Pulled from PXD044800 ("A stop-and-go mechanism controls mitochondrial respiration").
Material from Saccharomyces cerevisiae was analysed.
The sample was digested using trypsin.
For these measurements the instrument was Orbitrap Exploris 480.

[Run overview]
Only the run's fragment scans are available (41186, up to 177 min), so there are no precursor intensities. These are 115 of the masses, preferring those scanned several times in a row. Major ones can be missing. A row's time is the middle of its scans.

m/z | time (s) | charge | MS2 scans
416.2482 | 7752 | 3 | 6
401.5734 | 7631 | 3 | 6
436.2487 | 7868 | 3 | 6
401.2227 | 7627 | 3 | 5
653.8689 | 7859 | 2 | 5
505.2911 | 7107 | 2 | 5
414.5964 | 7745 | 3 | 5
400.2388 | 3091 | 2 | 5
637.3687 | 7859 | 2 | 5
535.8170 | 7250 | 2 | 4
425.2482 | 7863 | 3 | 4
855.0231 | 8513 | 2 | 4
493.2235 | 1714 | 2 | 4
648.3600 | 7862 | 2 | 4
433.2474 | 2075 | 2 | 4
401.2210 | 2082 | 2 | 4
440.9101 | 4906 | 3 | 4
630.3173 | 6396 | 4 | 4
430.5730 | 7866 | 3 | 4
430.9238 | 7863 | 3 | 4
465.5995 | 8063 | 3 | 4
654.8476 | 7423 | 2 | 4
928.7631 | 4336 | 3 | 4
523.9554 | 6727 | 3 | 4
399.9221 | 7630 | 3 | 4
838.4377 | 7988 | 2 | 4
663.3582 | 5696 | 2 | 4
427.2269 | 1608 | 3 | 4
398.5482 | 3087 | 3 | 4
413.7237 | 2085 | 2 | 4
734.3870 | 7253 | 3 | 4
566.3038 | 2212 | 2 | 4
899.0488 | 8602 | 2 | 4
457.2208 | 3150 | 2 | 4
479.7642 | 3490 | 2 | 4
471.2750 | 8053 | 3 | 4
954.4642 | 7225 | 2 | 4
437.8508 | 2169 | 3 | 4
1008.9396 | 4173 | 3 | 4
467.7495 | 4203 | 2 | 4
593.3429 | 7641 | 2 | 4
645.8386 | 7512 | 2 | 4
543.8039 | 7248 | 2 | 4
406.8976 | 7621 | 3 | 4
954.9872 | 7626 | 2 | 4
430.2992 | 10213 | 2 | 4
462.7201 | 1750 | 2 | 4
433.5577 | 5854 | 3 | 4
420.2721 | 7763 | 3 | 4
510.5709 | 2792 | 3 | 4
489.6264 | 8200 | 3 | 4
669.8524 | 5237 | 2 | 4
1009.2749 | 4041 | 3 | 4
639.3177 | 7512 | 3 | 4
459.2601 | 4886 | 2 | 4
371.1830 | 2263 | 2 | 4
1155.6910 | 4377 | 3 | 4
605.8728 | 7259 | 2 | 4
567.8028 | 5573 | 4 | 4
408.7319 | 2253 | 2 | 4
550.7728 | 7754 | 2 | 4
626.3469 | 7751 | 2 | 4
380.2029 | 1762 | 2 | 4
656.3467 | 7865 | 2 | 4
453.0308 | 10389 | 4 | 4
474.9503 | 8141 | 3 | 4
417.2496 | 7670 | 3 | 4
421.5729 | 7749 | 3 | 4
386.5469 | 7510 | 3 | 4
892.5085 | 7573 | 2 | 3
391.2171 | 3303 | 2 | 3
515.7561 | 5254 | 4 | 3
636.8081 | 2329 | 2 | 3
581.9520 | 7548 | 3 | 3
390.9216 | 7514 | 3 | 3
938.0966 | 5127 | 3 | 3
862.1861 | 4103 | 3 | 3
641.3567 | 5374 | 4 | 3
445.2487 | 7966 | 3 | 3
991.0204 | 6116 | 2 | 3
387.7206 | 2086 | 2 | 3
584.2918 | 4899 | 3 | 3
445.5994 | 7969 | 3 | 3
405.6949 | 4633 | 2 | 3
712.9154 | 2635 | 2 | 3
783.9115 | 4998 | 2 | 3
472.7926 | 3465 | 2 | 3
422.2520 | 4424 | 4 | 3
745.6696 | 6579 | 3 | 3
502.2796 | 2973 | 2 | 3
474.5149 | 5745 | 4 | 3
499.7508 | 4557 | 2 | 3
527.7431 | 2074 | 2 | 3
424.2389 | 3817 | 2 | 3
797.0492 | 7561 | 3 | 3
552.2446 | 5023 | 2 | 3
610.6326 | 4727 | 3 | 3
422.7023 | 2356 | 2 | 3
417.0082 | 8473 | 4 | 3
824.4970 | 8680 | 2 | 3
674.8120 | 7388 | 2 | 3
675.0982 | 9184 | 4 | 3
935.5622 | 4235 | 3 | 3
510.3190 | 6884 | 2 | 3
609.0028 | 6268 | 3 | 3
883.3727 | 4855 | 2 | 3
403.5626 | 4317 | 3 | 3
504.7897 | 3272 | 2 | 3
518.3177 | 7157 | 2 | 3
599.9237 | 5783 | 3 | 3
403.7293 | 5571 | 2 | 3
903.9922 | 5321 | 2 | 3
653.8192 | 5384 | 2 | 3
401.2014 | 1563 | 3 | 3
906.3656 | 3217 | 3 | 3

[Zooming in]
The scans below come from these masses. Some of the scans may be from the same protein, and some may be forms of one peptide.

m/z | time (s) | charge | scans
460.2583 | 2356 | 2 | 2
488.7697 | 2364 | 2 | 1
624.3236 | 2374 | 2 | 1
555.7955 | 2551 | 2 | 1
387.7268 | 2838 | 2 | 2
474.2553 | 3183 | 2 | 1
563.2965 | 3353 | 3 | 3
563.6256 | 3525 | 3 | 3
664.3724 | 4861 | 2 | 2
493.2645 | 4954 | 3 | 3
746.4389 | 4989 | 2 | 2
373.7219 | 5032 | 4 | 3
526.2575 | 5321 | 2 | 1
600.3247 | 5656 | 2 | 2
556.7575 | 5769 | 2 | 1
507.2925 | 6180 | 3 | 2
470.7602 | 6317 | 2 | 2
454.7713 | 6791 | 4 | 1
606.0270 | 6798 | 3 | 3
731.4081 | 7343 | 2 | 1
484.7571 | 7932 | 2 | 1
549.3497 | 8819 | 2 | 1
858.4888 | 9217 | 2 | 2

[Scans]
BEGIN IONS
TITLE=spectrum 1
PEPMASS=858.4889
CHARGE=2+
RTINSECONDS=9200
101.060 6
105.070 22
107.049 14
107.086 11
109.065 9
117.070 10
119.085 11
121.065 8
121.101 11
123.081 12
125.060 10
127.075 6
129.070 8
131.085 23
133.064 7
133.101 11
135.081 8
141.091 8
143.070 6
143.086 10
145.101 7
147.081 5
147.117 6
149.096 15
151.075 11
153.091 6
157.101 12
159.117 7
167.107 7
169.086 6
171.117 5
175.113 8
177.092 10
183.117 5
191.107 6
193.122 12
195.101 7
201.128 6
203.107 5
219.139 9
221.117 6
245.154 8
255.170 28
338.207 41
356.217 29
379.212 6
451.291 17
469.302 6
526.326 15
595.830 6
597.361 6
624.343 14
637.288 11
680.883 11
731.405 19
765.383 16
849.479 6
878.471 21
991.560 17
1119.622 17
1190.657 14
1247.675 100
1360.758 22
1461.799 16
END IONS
Ions assigned:
  255.170 b2
  338.207 b3-H2O
  356.217 b3
  379.212 y3
  451.291 b4-H2O
  469.302 b4
  526.326 b5
  595.830 y10++
  597.361 b6
  624.343 y11++
  637.288 y5
  680.883 y12++
  731.405 y13++
  765.383 y6
  849.479 prec-H2O++
  878.471 y7
  991.560 y8
  1119.622 y9
  1190.657 y10
  1247.675 y11
  1360.758 y12
  1461.799 y13
Hits:
- [+27.9949]-IITIGAQLLKEEGFR | 80%
Protein: Succinate/fumarate mitochondrial transporter (SFC1, P33303), if the peptide is right

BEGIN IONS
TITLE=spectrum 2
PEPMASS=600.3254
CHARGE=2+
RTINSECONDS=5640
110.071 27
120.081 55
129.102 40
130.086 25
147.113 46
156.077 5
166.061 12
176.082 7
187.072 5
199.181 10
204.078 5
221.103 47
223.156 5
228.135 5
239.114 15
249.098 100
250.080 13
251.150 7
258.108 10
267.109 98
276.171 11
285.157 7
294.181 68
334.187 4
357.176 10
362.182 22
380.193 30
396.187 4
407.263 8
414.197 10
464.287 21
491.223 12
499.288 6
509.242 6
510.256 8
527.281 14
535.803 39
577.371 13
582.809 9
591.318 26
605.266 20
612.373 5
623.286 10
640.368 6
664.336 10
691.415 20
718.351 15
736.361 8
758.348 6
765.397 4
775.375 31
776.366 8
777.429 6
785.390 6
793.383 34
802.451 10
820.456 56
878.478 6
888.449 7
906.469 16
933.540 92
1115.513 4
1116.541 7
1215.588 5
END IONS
Ions assigned:
  110.071 imm H
  120.081 imm F
  129.102 y1-H2O
  130.086 y1-NH3
  147.113 y1
  223.156 int HL-CO
  228.135 int NL
  239.114 a2
  249.098 b2-H2O
  251.150 int HL
  267.109 b2
  276.171 y2-H2O
  285.157 int NLG
  294.181 y2
  357.176 int LEN
  362.182 b3-H2O
  380.193 b3
  407.263 y3
  414.197 int ENLG
  464.287 y4
  491.223 b4-H2O
  535.803 y9++
  577.371 y5
  591.318 prec-H2O++
  605.266 b5-H2O
  691.415 y6
  718.351 b6-H2O
  736.361 b6
  775.375 b7-H2O
  793.383 b7
  802.451 y7-H2O
  820.456 y7
  878.478 a8
  888.449 b8-H2O
  906.469 b8
  933.540 y8
Hits:
- EHLENLGIFK | 99%
Protein: Succinate/fumarate mitochondrial transporter (SFC1, P33303)

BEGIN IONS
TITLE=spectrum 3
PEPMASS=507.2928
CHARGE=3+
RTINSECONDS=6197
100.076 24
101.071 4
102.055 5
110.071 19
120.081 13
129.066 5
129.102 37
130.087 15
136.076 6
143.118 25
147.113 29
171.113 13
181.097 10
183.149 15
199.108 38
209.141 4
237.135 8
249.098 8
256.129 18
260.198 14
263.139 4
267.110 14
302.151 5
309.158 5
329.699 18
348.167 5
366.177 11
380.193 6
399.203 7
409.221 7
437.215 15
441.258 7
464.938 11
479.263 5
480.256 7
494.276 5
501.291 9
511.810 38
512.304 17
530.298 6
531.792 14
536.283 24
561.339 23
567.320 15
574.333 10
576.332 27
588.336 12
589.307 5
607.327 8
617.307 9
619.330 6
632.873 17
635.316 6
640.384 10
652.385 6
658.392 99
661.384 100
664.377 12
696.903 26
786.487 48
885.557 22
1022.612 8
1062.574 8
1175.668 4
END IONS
Ions assigned:
  100.076 a1
  101.071 int AG-CO
  102.055 imm E
  110.071 imm H
  120.081 imm F
  129.066 int AG
  129.102 y1-H2O
  130.087 y1-NH3
  147.113 y1
  171.113 a2
  181.097 b2-H2O
  199.108 b2
  209.141 int HV-CO
  237.135 int HV
  249.098 int EH-H2O
  256.129 b3
  260.198 y2
  267.110 int EH
  302.151 int PGF
  309.158 b6-H2O++
  329.699 y6++
  348.167 int EHV-H2O
  366.177 int EHV
  380.193 int IEH
  399.203 int PPGF
  437.215 int GIEH
  441.258 y12+++
  464.938 y13+++
  479.263 int IEHV
  501.291 prec-H2O+++
  511.810 y9++
  561.339 y5
  576.332 y10++
  617.307 b6-H2O
  632.873 y11++
  635.316 b6
  652.385 y12-H2O++
  658.392 y6
  661.384 y12++
  696.903 y13++
  786.487 y7
  885.557 y8
  1022.612 y9
Hits:
- [+27.9949]-VAGIEHVKPPGFIK | 85%
Protein: Succinate/fumarate mitochondrial transporter (SFC1, P33303)

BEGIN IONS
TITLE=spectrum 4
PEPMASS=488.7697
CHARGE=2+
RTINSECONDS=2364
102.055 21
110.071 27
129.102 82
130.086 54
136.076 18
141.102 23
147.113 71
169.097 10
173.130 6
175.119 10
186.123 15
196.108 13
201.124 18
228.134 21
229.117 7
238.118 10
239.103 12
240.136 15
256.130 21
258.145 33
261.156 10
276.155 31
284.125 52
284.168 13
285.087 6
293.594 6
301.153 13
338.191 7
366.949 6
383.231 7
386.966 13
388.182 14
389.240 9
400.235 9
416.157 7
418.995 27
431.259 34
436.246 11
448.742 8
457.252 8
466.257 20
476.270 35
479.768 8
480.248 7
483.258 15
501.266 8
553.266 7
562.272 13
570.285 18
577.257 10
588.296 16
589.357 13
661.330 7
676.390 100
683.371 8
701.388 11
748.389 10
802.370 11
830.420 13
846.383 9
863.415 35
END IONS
Ions assigned:
  102.055 imm E
  129.102 y1-H2O
  130.086 y1-NH3
  147.113 y1
  173.130 int SI-CO
  201.124 int SI
  258.145 y2-H2O
  276.155 y2
  284.125 b2-NH3
  301.153 b2
  388.182 b3
  389.240 y3
  431.259 y7++
  476.270 y4
  479.768 prec-H2O++
  480.248 prec-NH3++
  483.258 b4-H2O
  501.266 b4
  570.285 b5-H2O
  588.296 b5
  589.357 y5
  676.390 y6
  683.371 b6-H2O
  701.388 b6
  830.420 b7
Hits:
- DK[+57.0215]SISLEK | 65%
- [+57.0215]-DKSISLEK | 5%
Protein: Succinate/fumarate mitochondrial transporter (SFC1, P33303), if the peptide is right

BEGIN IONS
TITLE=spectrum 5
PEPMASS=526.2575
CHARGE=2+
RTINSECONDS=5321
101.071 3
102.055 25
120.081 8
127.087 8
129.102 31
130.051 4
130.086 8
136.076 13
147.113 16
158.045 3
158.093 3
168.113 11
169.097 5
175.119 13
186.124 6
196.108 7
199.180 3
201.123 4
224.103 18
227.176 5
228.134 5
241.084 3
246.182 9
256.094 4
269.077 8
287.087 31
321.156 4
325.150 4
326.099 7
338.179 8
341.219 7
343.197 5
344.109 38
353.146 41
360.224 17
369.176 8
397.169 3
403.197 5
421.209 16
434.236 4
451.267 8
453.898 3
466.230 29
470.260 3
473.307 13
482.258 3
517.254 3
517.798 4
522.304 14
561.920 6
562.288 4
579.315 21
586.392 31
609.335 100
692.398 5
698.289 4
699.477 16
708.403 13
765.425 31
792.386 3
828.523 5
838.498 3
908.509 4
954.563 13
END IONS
Ions assigned:
  102.055 imm E
  130.051 a1
  136.076 imm Y
  158.045 b1
  158.093 y1-NH3
  175.119 y1
  269.077 b2-H2O
  287.087 b2
  321.156 y2-NH3
  326.099 b3-H2O
  338.179 y2
  344.109 b3
  434.236 y3-NH3
  451.267 y3
  517.254 prec-H2O++
  522.304 y4
  609.335 y5
  708.403 y6
  765.425 y7
Hits:
- [+27.9949]-EEGVSALYR | 85%
Protein: Succinate/fumarate mitochondrial transporter (SFC1, P33303)

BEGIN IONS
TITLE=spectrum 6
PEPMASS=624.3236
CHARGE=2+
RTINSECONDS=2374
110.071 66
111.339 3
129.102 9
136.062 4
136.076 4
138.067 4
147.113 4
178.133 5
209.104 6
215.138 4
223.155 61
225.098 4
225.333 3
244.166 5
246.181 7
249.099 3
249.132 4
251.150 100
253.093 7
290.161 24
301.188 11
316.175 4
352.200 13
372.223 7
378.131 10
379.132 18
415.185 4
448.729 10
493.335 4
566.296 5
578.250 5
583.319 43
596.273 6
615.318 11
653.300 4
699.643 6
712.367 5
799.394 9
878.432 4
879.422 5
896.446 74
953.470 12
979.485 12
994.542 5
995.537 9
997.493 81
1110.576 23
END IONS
Ions assigned:
  110.071 imm H
  129.102 y1-H2O
  147.113 y1
  215.138 int LT
  223.155 a2
  244.166 y2
  251.150 b2
  301.188 y3
  352.200 b3
  372.223 y4
  415.185 int TPSE
  448.729 y9++
  566.296 y6-NH3
  583.319 y6
  615.318 prec-H2O++
  712.367 y7
  799.394 y8
  878.432 y9-H2O
  879.422 y9-NH3
  896.446 y9
  979.485 y10-H2O
  997.493 y10
  1110.576 y11
Hits:
- HLTPSEPNAGPK | 99%
Protein: Succinate/fumarate mitochondrial transporter (SFC1, P33303)

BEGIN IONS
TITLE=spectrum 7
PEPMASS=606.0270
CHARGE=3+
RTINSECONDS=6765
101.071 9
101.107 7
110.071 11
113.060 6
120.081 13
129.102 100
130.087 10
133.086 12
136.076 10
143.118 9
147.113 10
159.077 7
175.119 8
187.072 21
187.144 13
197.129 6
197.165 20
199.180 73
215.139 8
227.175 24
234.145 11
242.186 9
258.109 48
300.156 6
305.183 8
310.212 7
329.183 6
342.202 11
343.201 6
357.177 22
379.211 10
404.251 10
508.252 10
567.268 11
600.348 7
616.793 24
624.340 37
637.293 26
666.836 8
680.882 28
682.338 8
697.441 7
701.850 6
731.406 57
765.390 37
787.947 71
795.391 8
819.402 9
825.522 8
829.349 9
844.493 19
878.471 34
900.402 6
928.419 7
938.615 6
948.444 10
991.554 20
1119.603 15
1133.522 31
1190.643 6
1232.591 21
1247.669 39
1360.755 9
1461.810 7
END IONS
Ions assigned:
  101.071 imm Q
  101.107 a1
  120.081 imm F
  159.077 int EG-CO
  175.119 y1
  187.072 int EG
  187.144 int IT-CO
  197.129 int IT-H2O
  199.180 int II-CO
  215.139 int IT
  227.175 int II
  242.186 b2
  379.211 y3
  508.252 y4
  600.348 prec-NH3+++
  624.340 y11++
  637.293 y5
  680.882 y12++
  731.406 y13++
  765.390 y6
  787.947 y14++
  825.522 b8
  844.493 y15++
  878.471 y7
  938.615 b9
  991.554 y8
  1119.603 y9
  1190.643 y10
  1247.669 y11
  1360.755 y12
  1461.810 y13
Hits:
- KIITIGAQLLKEEGFR | 99%
Protein: Succinate/fumarate mitochondrial transporter (SFC1, P33303)

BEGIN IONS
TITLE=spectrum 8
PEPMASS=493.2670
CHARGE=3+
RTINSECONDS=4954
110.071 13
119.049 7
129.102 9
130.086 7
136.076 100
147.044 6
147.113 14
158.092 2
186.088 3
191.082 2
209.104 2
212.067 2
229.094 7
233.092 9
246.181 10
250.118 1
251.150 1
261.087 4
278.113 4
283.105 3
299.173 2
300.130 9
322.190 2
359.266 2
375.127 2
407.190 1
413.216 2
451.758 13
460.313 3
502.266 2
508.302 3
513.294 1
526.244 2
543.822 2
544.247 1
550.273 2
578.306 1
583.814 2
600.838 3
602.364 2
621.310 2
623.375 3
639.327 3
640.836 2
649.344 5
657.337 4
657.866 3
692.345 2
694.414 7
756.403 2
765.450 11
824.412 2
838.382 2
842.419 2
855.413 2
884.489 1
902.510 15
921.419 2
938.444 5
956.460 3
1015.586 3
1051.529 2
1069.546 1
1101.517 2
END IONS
Ions assigned:
  110.071 imm H
  129.102 y1-H2O
  130.086 y1-NH3
  136.076 imm Y
  147.113 y1
  158.092 int NA-CO
  186.088 int NA
  209.104 int HA
  229.094 int NN
  246.181 y2
  250.118 a2
  251.150 int IH
  261.087 b2-NH3
  278.113 b2
  299.173 int NAI
  300.130 int NNA
  322.190 int AIH
  359.266 y3
  375.127 b3-NH3
  407.190 int AAYT
  413.216 int NNAI
  451.758 y8++
  460.313 y4
  508.302 y9++
  543.822 y10++
  600.838 y11++
  623.375 y5
  649.344 y12-NH3++
  657.337 b12-H2O++
  657.866 y12++
  694.414 y6
  765.450 y7
  838.382 b8-NH3
  855.413 b8
  884.489 y8-H2O
  902.510 y8
  1015.586 y9
  1101.517 b10-H2O
Hits:
- YNNAIHAAYTIVK | 99%
Protein: Succinate/fumarate mitochondrial transporter (SFC1, P33303)

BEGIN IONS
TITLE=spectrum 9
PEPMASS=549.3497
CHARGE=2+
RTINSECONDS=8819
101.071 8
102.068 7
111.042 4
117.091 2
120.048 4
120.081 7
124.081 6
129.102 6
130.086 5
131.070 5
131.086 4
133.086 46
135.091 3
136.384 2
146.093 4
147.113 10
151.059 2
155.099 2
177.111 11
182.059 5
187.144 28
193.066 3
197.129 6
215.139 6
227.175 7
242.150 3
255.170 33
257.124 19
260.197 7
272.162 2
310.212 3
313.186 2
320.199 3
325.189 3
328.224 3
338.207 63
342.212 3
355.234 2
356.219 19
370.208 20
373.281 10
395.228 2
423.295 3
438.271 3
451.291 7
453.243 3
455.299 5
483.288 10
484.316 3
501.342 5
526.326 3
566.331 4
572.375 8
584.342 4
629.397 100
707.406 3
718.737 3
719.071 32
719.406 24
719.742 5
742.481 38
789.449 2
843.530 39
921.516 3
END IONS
Ions assigned:
  101.071 imm Q
  129.102 y1-H2O
  130.086 y1-NH3
  147.113 y1
  187.144 int IT-CO
  197.129 int IT-H2O
  215.139 int IT
  227.175 a2
  242.150 int QL
  255.170 b2
  257.124 int GAQ
  260.197 y2
  272.162 int TIG
  313.186 int AQL
  328.224 a3
  338.207 b3-H2O
  355.234 int QLL
  356.219 b3
  370.208 int IGAQ
  373.281 y3
  451.291 b4-H2O
  484.316 y4-NH3
  501.342 y4
  526.326 b5
  572.375 y5
  629.397 y6
  707.406 b7-H2O
  742.481 y7
  843.530 y8
Hits:
- [+27.9949]-IITIGAQLLK | 85%
Protein: Succinate/fumarate mitochondrial transporter (SFC1, P33303)

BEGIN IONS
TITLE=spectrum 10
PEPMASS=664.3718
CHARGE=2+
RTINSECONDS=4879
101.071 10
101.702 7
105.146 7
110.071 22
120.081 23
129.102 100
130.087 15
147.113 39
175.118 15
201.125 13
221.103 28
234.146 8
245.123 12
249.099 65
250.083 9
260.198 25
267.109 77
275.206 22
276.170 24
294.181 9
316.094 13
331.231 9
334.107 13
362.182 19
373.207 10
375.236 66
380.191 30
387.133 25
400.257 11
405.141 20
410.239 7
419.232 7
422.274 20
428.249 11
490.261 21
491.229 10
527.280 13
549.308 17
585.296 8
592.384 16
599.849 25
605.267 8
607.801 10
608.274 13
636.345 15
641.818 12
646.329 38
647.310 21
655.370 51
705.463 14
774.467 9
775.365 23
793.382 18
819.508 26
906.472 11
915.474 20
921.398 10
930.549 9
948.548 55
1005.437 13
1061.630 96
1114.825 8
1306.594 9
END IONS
Against scan 2, the neutral mass is about 128.09 Da heavier. The peaks in common include scan 2's b2, b3, b7, b8 and y1. Shifted by that mass: that scan's y2 to 422.274 (y3 here), y4 to 592.384 (y5 here), y5 to 705.463 (y6 here), y6 to 819.508 (y7 here), y7 to 948.548 (y8 here).
Ions assigned:
  110.071 imm H
  120.081 imm F
  129.102 y1-H2O
  130.087 y1-NH3
  147.113 y1
  249.099 b2-H2O
  267.109 b2
  275.206 y2
  276.170 int FK
  362.182 b3-H2O
  380.191 b3
  422.274 y3
  491.229 b4-H2O
  592.384 y5
  599.849 y10++
  605.267 b5-H2O
  655.370 prec-H2O++
  705.463 y6
  775.365 b7-H2O
  793.382 b7
  819.508 y7
  906.472 b8
  930.549 y8-H2O
  948.548 y8
  1061.630 y9
Hits:
- EHLENLGIFKK | 99%
Protein: Succinate/fumarate mitochondrial transporter (SFC1, P33303)

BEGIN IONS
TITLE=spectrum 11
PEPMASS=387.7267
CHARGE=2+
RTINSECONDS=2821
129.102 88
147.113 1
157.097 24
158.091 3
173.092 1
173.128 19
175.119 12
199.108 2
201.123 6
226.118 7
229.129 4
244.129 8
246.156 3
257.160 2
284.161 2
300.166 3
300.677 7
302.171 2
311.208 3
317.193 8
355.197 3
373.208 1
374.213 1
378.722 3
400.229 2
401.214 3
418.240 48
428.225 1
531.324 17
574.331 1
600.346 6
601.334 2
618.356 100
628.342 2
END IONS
Ions assigned:
  129.102 a2
  157.097 b2
  158.091 y1-NH3
  173.092 int TA
  173.128 int SL-CO
  175.119 y1
  201.123 int SL
  226.118 b3-H2O
  229.129 y2-NH3
  244.129 b3
  246.156 y2
  257.160 y5-H2O++
  284.161 int SLT-H2O
  300.166 y3-NH3
  300.677 y6-H2O++
  302.171 int SLT
  317.193 y3
  373.208 int SLTA
  378.722 prec-H2O++
  400.229 y4-H2O
  401.214 y4-NH3
  418.240 y4
  531.324 y5
  601.334 y6-NH3
  618.356 y6
Hits:
- GVSLTAAR | 99%
Protein: Succinate/fumarate mitochondrial transporter (SFC1, P33303)

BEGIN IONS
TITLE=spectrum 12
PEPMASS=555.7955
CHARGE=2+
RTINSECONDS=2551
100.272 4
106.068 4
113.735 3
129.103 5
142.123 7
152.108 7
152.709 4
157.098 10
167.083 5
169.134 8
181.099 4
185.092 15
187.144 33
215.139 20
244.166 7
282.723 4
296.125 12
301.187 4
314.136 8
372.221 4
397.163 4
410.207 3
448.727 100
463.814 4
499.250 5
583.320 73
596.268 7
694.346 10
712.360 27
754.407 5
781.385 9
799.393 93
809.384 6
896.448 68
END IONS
Against scan 6, this peptide measures about 137.06 Da lighter. Shared peaks include that scan's y2, y3, y4, y6, y7, y8, y9 and y9++. Shifted by that mass: that scan's b3 to 215.139 (b2 here).
Ions assigned:
  129.103 y1-H2O
  157.098 int PS-CO
  185.092 int PS
  187.144 a2
  215.139 b2
  244.166 y2
  296.125 int PSE-H2O
  301.187 y3
  314.136 int PSE
  372.221 y4
  448.727 y9++
  499.250 y10++
  583.320 y6
  596.268 int PSEPNA
  694.346 y7-H2O
  712.360 y7
  781.385 y8-H2O
  799.393 y8
  896.448 y9
Hits:
- LTPSEPNAGPK | 99%
Protein: Succinate/fumarate mitochondrial transporter (SFC1, P33303)

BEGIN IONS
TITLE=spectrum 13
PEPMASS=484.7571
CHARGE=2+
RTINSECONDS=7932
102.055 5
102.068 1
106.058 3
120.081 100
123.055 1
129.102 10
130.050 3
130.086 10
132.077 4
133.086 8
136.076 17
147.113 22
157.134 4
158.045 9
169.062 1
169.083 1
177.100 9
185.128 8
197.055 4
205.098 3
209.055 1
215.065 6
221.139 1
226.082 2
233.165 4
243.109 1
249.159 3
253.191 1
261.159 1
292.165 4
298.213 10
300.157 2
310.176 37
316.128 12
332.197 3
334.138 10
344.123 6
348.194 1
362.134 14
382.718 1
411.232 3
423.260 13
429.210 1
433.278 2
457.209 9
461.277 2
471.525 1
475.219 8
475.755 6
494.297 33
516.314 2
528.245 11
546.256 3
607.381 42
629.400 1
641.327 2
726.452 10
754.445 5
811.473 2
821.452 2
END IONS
Ions assigned:
  102.055 imm E
  120.081 imm F
  129.102 y1-H2O
  130.050 a1
  130.086 y1-NH3
  136.076 imm Y
  147.113 y1
  157.134 int LA-CO
  158.045 b1
  177.100 int GF-CO
  185.128 int LA
  197.055 b2-H2O
  205.098 int GF
  215.065 b2
  233.165 int FL-CO
  261.159 int FL
  292.165 y2-H2O
  298.213 int LAL
  310.176 y2
  332.197 int FLA
  334.138 a3
  344.123 b3-H2O
  348.194 int ALY
  362.134 b3
  423.260 y3
  457.209 b4-H2O
  461.277 int LALY
  475.219 b4
  475.755 prec-H2O++
  494.297 y4
  528.245 b5-H2O
  546.256 b5
  607.381 y5
  641.327 b6-H2O
  754.445 y6
  811.473 y7
Hits:
- [+27.9949]-EGFLALYK | 80%
Protein: Succinate/fumarate mitochondrial transporter (SFC1, P33303), if the peptide is right

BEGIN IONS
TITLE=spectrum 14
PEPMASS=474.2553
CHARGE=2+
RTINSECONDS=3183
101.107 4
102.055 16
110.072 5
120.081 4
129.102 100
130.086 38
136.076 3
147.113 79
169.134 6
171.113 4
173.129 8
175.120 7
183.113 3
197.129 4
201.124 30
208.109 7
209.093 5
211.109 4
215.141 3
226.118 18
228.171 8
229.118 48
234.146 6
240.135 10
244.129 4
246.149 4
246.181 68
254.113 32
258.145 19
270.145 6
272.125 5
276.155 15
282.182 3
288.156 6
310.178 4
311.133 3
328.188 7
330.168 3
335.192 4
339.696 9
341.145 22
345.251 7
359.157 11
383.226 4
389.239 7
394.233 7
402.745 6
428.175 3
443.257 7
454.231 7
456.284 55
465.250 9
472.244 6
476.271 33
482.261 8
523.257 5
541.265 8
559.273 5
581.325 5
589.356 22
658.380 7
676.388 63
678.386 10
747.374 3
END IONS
Ions assigned:
  101.107 imm K
  102.055 imm E
  129.102 y1-H2O
  130.086 y1-NH3
  147.113 y1
  173.129 int SI-CO
  183.113 int SI-H2O
  201.124 int SI
  244.129 a2
  254.113 b2-H2O
  258.145 y2-H2O
  270.145 int SIS-H2O
  272.125 b2
  276.155 y2
  288.156 int SIS
  330.168 int SLE
  341.145 b3-H2O
  359.157 b3
  389.239 y3
  394.233 y7-NH3++
  402.745 y7++
  454.231 b4-H2O
  465.250 prec-H2O++
  472.244 b4
  476.271 y4
  541.265 b5-H2O
  559.273 b5
  589.356 y5
  658.380 y6-H2O
  676.388 y6
Hits:
- [+27.9949]-DKSISLEK | 90%
Protein: Succinate/fumarate mitochondrial transporter (SFC1, P33303)

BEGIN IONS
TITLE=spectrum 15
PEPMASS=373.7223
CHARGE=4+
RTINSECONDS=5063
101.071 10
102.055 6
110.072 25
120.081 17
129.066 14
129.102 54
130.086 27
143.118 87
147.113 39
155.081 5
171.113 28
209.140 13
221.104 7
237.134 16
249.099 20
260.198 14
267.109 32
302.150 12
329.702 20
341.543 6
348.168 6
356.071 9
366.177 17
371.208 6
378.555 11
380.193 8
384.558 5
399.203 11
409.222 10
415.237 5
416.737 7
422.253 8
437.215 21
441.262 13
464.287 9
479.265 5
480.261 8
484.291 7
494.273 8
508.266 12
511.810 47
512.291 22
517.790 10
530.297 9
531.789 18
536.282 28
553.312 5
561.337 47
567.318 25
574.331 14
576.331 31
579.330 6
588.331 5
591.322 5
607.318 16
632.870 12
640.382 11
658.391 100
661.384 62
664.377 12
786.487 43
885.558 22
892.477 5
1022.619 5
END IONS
Relative to scan 3, the neutral mass is about 28.00 Da lighter. Recurring here: that scan's y7, y8, y9, y9++, y10++, y11++, y12++ and y12+++. Moved by the same mass: scan 3's b2 to 171.113, b6 to 607.318.
Ions assigned:
  101.071 int AG-CO
  102.055 imm E
  110.072 imm H
  120.081 imm F
  129.066 int AG
  129.102 y1-H2O
  130.086 y1-NH3
  143.118 a2
  147.113 y1
  155.081 int PG
  171.113 b2
  209.140 int HV-CO
  237.134 int HV
  249.099 int EH-H2O
  260.198 y2
  267.109 int EH
  302.150 int PGF
  329.702 y6++
  341.543 y9+++
  348.168 int EHV-H2O
  366.177 int EHV
  380.193 int IEH
  384.558 y10+++
  399.203 int PPGF
  415.237 int PGFI
  422.253 y11+++
  437.215 int GIEH
  441.262 y12+++
  464.287 y4
  494.273 int EHVK
  511.810 y9++
  561.337 y5
  567.318 y10-H2O++
  576.331 y10++
  607.318 b6
  632.870 y11++
  658.391 y6
  661.384 y12++
  664.377 b13-H2O++
  786.487 y7
  885.558 y8
  1022.619 y9
Hits:
- VAGIEHVKPPGFIK | 99%
Protein: Succinate/fumarate mitochondrial transporter (SFC1, P33303)

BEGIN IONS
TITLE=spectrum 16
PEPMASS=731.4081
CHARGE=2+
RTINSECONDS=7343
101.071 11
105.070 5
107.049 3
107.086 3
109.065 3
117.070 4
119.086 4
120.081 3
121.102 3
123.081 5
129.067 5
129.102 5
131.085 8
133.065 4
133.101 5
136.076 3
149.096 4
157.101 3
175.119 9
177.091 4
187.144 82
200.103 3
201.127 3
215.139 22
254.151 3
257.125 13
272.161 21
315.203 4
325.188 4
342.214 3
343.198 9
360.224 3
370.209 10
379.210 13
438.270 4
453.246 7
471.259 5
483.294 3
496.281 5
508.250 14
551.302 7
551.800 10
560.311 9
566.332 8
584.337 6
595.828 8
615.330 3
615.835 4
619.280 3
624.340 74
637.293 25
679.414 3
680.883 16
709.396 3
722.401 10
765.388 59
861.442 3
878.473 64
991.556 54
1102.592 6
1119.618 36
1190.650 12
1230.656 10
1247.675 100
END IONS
Against scan 7, the neutral mass is about 354.26 Da lighter. The peaks in common include that scan's y6, y7, y8, y9, y10, y11, y11++ and y12++. Shifted by that mass: that scan's b8 to 471.259 (b5 here).
Ions assigned:
  101.071 imm Q
  120.081 imm F
  129.067 int GA
  175.119 y1
  187.144 a2
  200.103 int AQ
  215.139 b2
  254.151 b3-H2O
  257.125 int GAQ
  272.161 b3
  315.203 a4
  325.188 b4-H2O
  343.198 b4
  370.209 int IGAQ
  379.210 y3
  453.246 b5-H2O
  471.259 b5
  496.281 y8++
  508.250 y4
  551.302 y9-H2O++
  551.800 y9-NH3++
  560.311 y9++
  566.332 b6-H2O
  584.337 b6
  595.828 y10++
  615.330 y11-H2O++
  615.835 y11-H2O++ iso1
  619.280 y5-H2O
  624.340 y11++
  637.293 y5
  679.414 b7-H2O
  680.883 y12++
  722.401 prec-H2O++
  765.388 y6
  861.442 y7-NH3
  878.473 y7
  991.556 y8
  1102.592 y9-NH3
  1119.618 y9
  1190.650 y10
  1230.656 y11-NH3
  1247.675 y11
Hits:
- TIGAQLLKEEGFR | 99%
Protein: Succinate/fumarate mitochondrial transporter (SFC1, P33303)

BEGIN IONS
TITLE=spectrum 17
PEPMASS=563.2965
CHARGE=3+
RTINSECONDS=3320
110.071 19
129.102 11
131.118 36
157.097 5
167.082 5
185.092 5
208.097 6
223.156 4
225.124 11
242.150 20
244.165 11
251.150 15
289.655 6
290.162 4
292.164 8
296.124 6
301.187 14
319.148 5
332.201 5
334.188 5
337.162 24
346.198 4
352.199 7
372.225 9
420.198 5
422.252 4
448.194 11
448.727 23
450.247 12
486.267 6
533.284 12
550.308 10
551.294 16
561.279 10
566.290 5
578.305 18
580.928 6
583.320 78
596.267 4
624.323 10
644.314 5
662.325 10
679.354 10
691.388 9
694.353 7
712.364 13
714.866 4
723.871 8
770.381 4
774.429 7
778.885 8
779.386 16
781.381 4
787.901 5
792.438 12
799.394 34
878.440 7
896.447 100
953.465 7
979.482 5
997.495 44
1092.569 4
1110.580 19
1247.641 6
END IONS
Compared with scan 6, the neutral mass is about 440.24 Da heavier. Recurring here: scan 6's y4, y6, y7, y8, y9, y9++, y10 and y11. Moved by the same mass: that scan's b2 to 691.388 (b6 here), b3 to 792.438 (b7 here).
Ions assigned:
  110.071 imm H
  129.102 y1-H2O
  157.097 int PS-CO
  167.082 int PS-H2O
  185.092 int PS
  223.156 int HL-CO
  225.124 b2-NH3
  242.150 b2
  244.165 y2
  251.150 int HL
  289.655 b5++
  292.164 y6++
  301.187 y3
  334.188 int HLT-H2O
  337.162 int AQH
  346.198 b6++
  352.199 int HLT
  372.225 y4
  448.727 y9++
  450.247 int AQHL
  486.267 y5
  550.308 a5
  561.279 b5-NH3
  566.290 y6-NH3
  578.305 b5
  583.320 y6
  596.267 int PSEPNA
  624.323 y12++
  679.354 y13-H2O++
  691.388 b6
  694.353 b13++
  712.364 y7
  714.866 y14-H2O++
  723.871 y14++
  774.429 b7-H2O
  779.386 y15-NH3++
  781.381 y8-H2O
  787.901 y15++
  792.438 b7
  799.394 y8
  878.440 y9-H2O
  896.447 y9
  979.482 y10-H2O
  997.495 y10
  1092.569 y11-H2O
  1110.580 y11
  1247.641 y12
Hits:
- LQAQHLTPSEPNAGPK | 99%
Protein: Succinate/fumarate mitochondrial transporter (SFC1, P33303)

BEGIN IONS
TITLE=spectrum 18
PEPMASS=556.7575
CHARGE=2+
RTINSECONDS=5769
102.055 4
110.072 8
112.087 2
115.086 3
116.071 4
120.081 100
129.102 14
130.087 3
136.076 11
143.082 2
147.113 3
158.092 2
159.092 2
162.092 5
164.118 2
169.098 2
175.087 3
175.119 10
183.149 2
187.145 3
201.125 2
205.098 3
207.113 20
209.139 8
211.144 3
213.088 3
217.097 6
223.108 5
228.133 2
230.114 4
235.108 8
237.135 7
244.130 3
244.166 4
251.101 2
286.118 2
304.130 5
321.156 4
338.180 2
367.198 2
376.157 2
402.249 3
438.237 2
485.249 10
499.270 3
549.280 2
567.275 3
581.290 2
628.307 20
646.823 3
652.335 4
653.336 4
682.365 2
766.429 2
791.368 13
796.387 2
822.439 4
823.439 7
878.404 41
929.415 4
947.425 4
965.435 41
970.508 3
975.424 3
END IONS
Ions assigned:
  112.087 imm R-NH3
  120.081 imm F
  136.076 imm Y
  158.092 y1-NH3
  175.119 y1
  207.113 a2
  217.097 b2-H2O
  223.108 int SY-CO
  235.108 b2
  251.101 int SY
  304.130 b3-H2O
  321.156 y2-NH3
  338.180 y2
  485.249 y3
  628.307 y4
  791.368 y5
  878.404 y6
  947.425 y7-H2O
  965.435 y7
Hits:
- FSSYE[+14.0157]FYR | 90%
Protein: Succinate/fumarate mitochondrial transporter (SFC1, P33303)

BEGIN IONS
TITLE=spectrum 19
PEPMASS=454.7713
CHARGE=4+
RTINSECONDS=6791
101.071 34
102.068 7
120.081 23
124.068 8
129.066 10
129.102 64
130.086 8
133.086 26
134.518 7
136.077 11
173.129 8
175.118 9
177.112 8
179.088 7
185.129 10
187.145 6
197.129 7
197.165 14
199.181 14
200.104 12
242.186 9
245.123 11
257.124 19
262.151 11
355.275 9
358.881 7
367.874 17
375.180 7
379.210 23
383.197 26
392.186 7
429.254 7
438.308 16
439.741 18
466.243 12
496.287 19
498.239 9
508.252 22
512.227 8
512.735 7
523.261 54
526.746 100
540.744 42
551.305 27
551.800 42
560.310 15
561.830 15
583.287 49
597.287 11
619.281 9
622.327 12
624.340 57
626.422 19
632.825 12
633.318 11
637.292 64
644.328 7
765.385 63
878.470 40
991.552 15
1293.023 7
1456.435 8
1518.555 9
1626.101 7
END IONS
The same neutral mass as scan 7, at another charge and at about the same time. Shared peaks include that scan's y1, y3, y4, y5, y6, y7, y8 and y11++.
Ions assigned:
  101.071 imm Q
  120.081 imm F
  129.066 int GA
  175.118 y1
  200.104 int AQ
  242.186 b2
  257.124 int GAQ
  355.275 b3
  379.210 y3
  383.197 y6++
  438.308 b4-H2O
  439.741 y7++
  496.287 y8++
  508.252 y4
  551.305 y9-H2O++
  551.800 y9-NH3++
  560.310 y9++
  619.281 y5-H2O
  624.340 y11++
  626.422 b6
  637.292 y5
  765.385 y6
  878.470 y7
  991.552 y8
Hits:
- KIITIGAQLLKEEGFR | 99%
Protein: Succinate/fumarate mitochondrial transporter (SFC1, P33303)

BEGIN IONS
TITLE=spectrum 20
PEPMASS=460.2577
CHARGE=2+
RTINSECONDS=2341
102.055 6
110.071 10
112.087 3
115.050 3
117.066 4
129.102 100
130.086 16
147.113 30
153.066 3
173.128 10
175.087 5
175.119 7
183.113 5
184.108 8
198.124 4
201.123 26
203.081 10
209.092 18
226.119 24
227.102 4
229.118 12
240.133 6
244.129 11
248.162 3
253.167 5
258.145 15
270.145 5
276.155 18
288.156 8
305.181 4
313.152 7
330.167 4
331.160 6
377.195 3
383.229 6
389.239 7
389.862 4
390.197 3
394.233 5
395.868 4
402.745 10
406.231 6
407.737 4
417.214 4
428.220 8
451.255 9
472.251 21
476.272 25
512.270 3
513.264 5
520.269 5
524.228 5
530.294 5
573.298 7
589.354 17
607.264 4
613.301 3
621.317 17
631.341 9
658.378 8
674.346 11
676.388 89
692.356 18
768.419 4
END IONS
Against scan 14, this peptide measures about 28.00 Da lighter. The peaks in common include scan 14's y1, y2, y3, y4, y5, y6 and y7++. Moved by the same mass: scan 14's b2 to 244.129, b3 to 331.160.
Ions assigned:
  102.055 imm E
  129.102 y1-H2O
  130.086 y1-NH3
  147.113 y1
  173.128 int SI-CO
  183.113 int SI-H2O
  201.123 int SI
  226.119 b2-H2O
  227.102 b2-NH3
  244.129 b2
  258.145 y2-H2O
  270.145 int SIS-H2O
  276.155 y2
  288.156 int SIS
  313.152 b3-H2O
  330.167 int SLE
  331.160 b3
  389.239 y3
  394.233 y7-NH3++
  402.745 y7++
  451.255 prec-H2O++
  476.272 y4
  513.264 b5-H2O
  589.354 y5
  658.378 y6-H2O
  676.388 y6
Hits:
- DKSISLEK | 99%
Protein: Succinate/fumarate mitochondrial transporter (SFC1, P33303)

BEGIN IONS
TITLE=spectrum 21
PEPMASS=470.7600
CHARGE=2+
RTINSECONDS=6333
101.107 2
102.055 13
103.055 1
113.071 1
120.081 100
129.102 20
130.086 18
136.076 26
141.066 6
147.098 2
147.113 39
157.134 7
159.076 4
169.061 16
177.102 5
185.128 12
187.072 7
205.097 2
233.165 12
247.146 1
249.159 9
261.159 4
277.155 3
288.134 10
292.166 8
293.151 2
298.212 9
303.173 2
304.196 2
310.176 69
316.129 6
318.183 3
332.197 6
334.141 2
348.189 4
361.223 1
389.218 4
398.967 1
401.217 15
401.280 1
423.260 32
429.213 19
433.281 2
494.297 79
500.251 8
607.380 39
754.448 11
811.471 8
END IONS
Ions assigned:
  101.107 imm K
  102.055 a1
  120.081 imm F
  129.102 y1-H2O
  130.086 y1-NH3
  136.076 imm Y
  147.113 y1
  157.134 int LA-CO
  159.076 a2
  169.061 b2-H2O
  177.102 int GF-CO
  185.128 int LA
  187.072 b2
  205.097 int GF
  233.165 int FL-CO
  249.159 int LY-CO
  261.159 int FL
  277.155 int LY
  292.166 y2-H2O
  293.151 y2-NH3
  298.212 int LAL
  304.196 y5++
  310.176 y2
  316.129 b3-H2O
  318.183 int GFL
  332.197 int FLA
  334.141 b3
  348.189 int ALY
  389.218 int GFLA
  423.260 y3
  429.213 b4-H2O
  494.297 y4
  500.251 b5-H2O
  607.380 y5
  754.448 y6
  811.471 y7
Hits:
- EGFLALYK | 99%
Protein: Succinate/fumarate mitochondrial transporter (SFC1, P33303)

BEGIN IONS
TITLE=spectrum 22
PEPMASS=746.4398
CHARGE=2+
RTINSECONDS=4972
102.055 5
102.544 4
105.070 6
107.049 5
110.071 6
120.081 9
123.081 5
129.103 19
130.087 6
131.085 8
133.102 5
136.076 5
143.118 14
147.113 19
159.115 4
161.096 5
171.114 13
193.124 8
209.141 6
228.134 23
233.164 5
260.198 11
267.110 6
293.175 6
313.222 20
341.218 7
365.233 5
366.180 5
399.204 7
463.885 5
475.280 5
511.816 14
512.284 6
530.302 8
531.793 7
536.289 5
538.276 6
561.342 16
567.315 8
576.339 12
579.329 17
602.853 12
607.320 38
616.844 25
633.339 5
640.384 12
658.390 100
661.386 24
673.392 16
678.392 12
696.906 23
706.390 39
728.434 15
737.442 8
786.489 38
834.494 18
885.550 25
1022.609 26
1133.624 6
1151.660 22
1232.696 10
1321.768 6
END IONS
Same neutral mass as scan 15, in a different charge state, but 2 min earlier. Shared peaks include scan 15's y5, y6, y7, y8, y9, y9++, y10++ and y12++.
Ions assigned:
  102.055 imm E
  110.071 imm H
  120.081 imm F
  129.103 y1-H2O
  130.087 y1-NH3
  143.118 a2
  147.113 y1
  171.114 b2
  228.134 b3
  260.198 y2
  267.110 int EH
  313.222 a4
  341.218 b4
  365.233 int HVK
  366.180 int EHV
  399.204 int PPGF
  511.816 y9++
  561.342 y5
  576.339 y10++
  579.329 a6
  607.320 b6
  616.844 b12++
  658.390 y6
  661.386 y12++
  673.392 b13++
  678.392 a7
  696.906 y13++
  706.390 b7
  737.442 prec-H2O++
  786.489 y7
  834.494 b8
  885.550 y8
  1022.609 y9
  1151.660 y10
  1232.696 b12
  1321.768 y12
Hits:
- VAGIEHVKPPGFIK | 99%
Protein: Succinate/fumarate mitochondrial transporter (SFC1, P33303)

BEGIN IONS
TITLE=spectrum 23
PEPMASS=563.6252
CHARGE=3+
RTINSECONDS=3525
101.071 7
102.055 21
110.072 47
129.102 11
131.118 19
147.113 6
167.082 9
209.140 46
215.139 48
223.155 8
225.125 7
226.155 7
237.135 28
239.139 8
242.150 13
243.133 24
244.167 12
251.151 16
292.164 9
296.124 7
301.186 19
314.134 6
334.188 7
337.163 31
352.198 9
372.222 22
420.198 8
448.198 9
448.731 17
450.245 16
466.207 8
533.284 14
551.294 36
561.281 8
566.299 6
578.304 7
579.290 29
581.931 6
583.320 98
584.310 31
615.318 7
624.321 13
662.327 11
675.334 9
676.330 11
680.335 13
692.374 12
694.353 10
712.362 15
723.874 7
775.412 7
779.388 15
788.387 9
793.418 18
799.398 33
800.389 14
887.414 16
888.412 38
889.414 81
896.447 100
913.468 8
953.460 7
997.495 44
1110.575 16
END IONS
Relative to scan 17, the neutral mass is about 0.99 Da heavier. Recurring here: that scan's y7, y8, y9, y9++, y10, y11, y12++ and y14++. Shifted by that mass, divided by the ion's charge: that scan's b2 to 243.133, b5 to 579.290, b6 to 692.374, b7 to 793.418, y15++ to 788.387.
Ions assigned:
  101.071 imm Q
  102.055 imm E
  110.072 imm H
  129.102 y1-H2O
  147.113 y1
  215.139 a2
  223.155 int HL-CO
  225.125 b2-H2O
  226.155 y2-H2O
  243.133 b2
  244.167 y2
  251.151 int HL
  292.164 y6++
  296.124 int PSE-H2O
  301.186 y3
  314.134 int PSE
  334.188 int HLT-H2O
  337.163 int AQH
  352.198 int HLT
  372.222 y4
  448.731 y9++
  450.245 int AQHL
  466.207 int Q[+0.9840]AQH
  551.294 a5
  561.281 b5-H2O
  566.299 y6-NH3
  579.290 b5
  583.320 y6
  615.318 y12-H2O++
  624.321 y12++
  675.334 b6-NH3
  692.374 b6
  694.353 y7-H2O
  712.362 y7
  723.874 y14++
  775.412 b7-H2O
  779.388 y15-H2O++
  788.387 y15++
  793.418 b7
  799.398 y8
  896.447 y9
  997.495 y10
  1110.575 y11
Hits:
- LQ[+0.9840]AQHLTPSEPNAGPK | 75%
- LQAQ[+0.9840]HLTPSEPNAGPK | 20%
Protein: Succinate/fumarate mitochondrial transporter (SFC1, P33303)

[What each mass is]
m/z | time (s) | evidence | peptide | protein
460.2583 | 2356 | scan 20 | DKSISLEK | SFC1
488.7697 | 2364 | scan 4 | DK[+57.0215]SISLEK (uncertain) | SFC1, if the peptide is right
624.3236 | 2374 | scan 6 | HLTPSEPNAGPK | SFC1
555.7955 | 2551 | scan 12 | LTPSEPNAGPK | SFC1
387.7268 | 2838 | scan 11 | GVSLTAAR | SFC1
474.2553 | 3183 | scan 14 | [+27.9949]-DKSISLEK | SFC1
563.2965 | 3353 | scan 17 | LQAQHLTPSEPNAGPK | SFC1
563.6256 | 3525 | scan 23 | LQ[+0.9840]AQHLTPSEPNAGPK (site uncertain) | SFC1
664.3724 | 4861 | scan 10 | EHLENLGIFKK | SFC1
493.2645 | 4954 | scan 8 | YNNAIHAAYTIVK | SFC1
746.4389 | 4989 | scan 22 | VAGIEHVKPPGFIK | SFC1
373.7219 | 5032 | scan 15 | VAGIEHVKPPGFIK | SFC1
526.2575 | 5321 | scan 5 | [+27.9949]-EEGVSALYR | SFC1
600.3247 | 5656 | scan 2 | EHLENLGIFK | SFC1
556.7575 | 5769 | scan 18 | FSSYE[+14.0157]FYR | SFC1
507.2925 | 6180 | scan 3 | [+27.9949]-VAGIEHVKPPGFIK | SFC1
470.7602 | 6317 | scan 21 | EGFLALYK | SFC1
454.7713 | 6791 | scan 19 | KIITIGAQLLKEEGFR | SFC1
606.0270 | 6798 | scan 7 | KIITIGAQLLKEEGFR | SFC1
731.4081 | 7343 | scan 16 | TIGAQLLKEEGFR | SFC1
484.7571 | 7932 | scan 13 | [+27.9949]-EGFLALYK (uncertain) | SFC1, if the peptide is right
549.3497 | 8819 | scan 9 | [+27.9949]-IITIGAQLLK | SFC1
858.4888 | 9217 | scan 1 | [+27.9949]-IITIGAQLLKEEGFR (uncertain) | SFC1, if the peptide is right

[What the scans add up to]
- Scans 2, 3, 5, 6, 7, 8, 9, 10, 11, 12, 14, 15, 16, 17, 18, 19, 20, 21, 22 and 23: 15 peptides of Succinate/fumarate mitochondrial transporter (SFC1, P33303). These scans cover residues 44-57, 66-73, 90-97, 139-184, 245-252, 258-273 and 302-312 of its 322 residues. Scans 1, 4 and 13 may belong here too.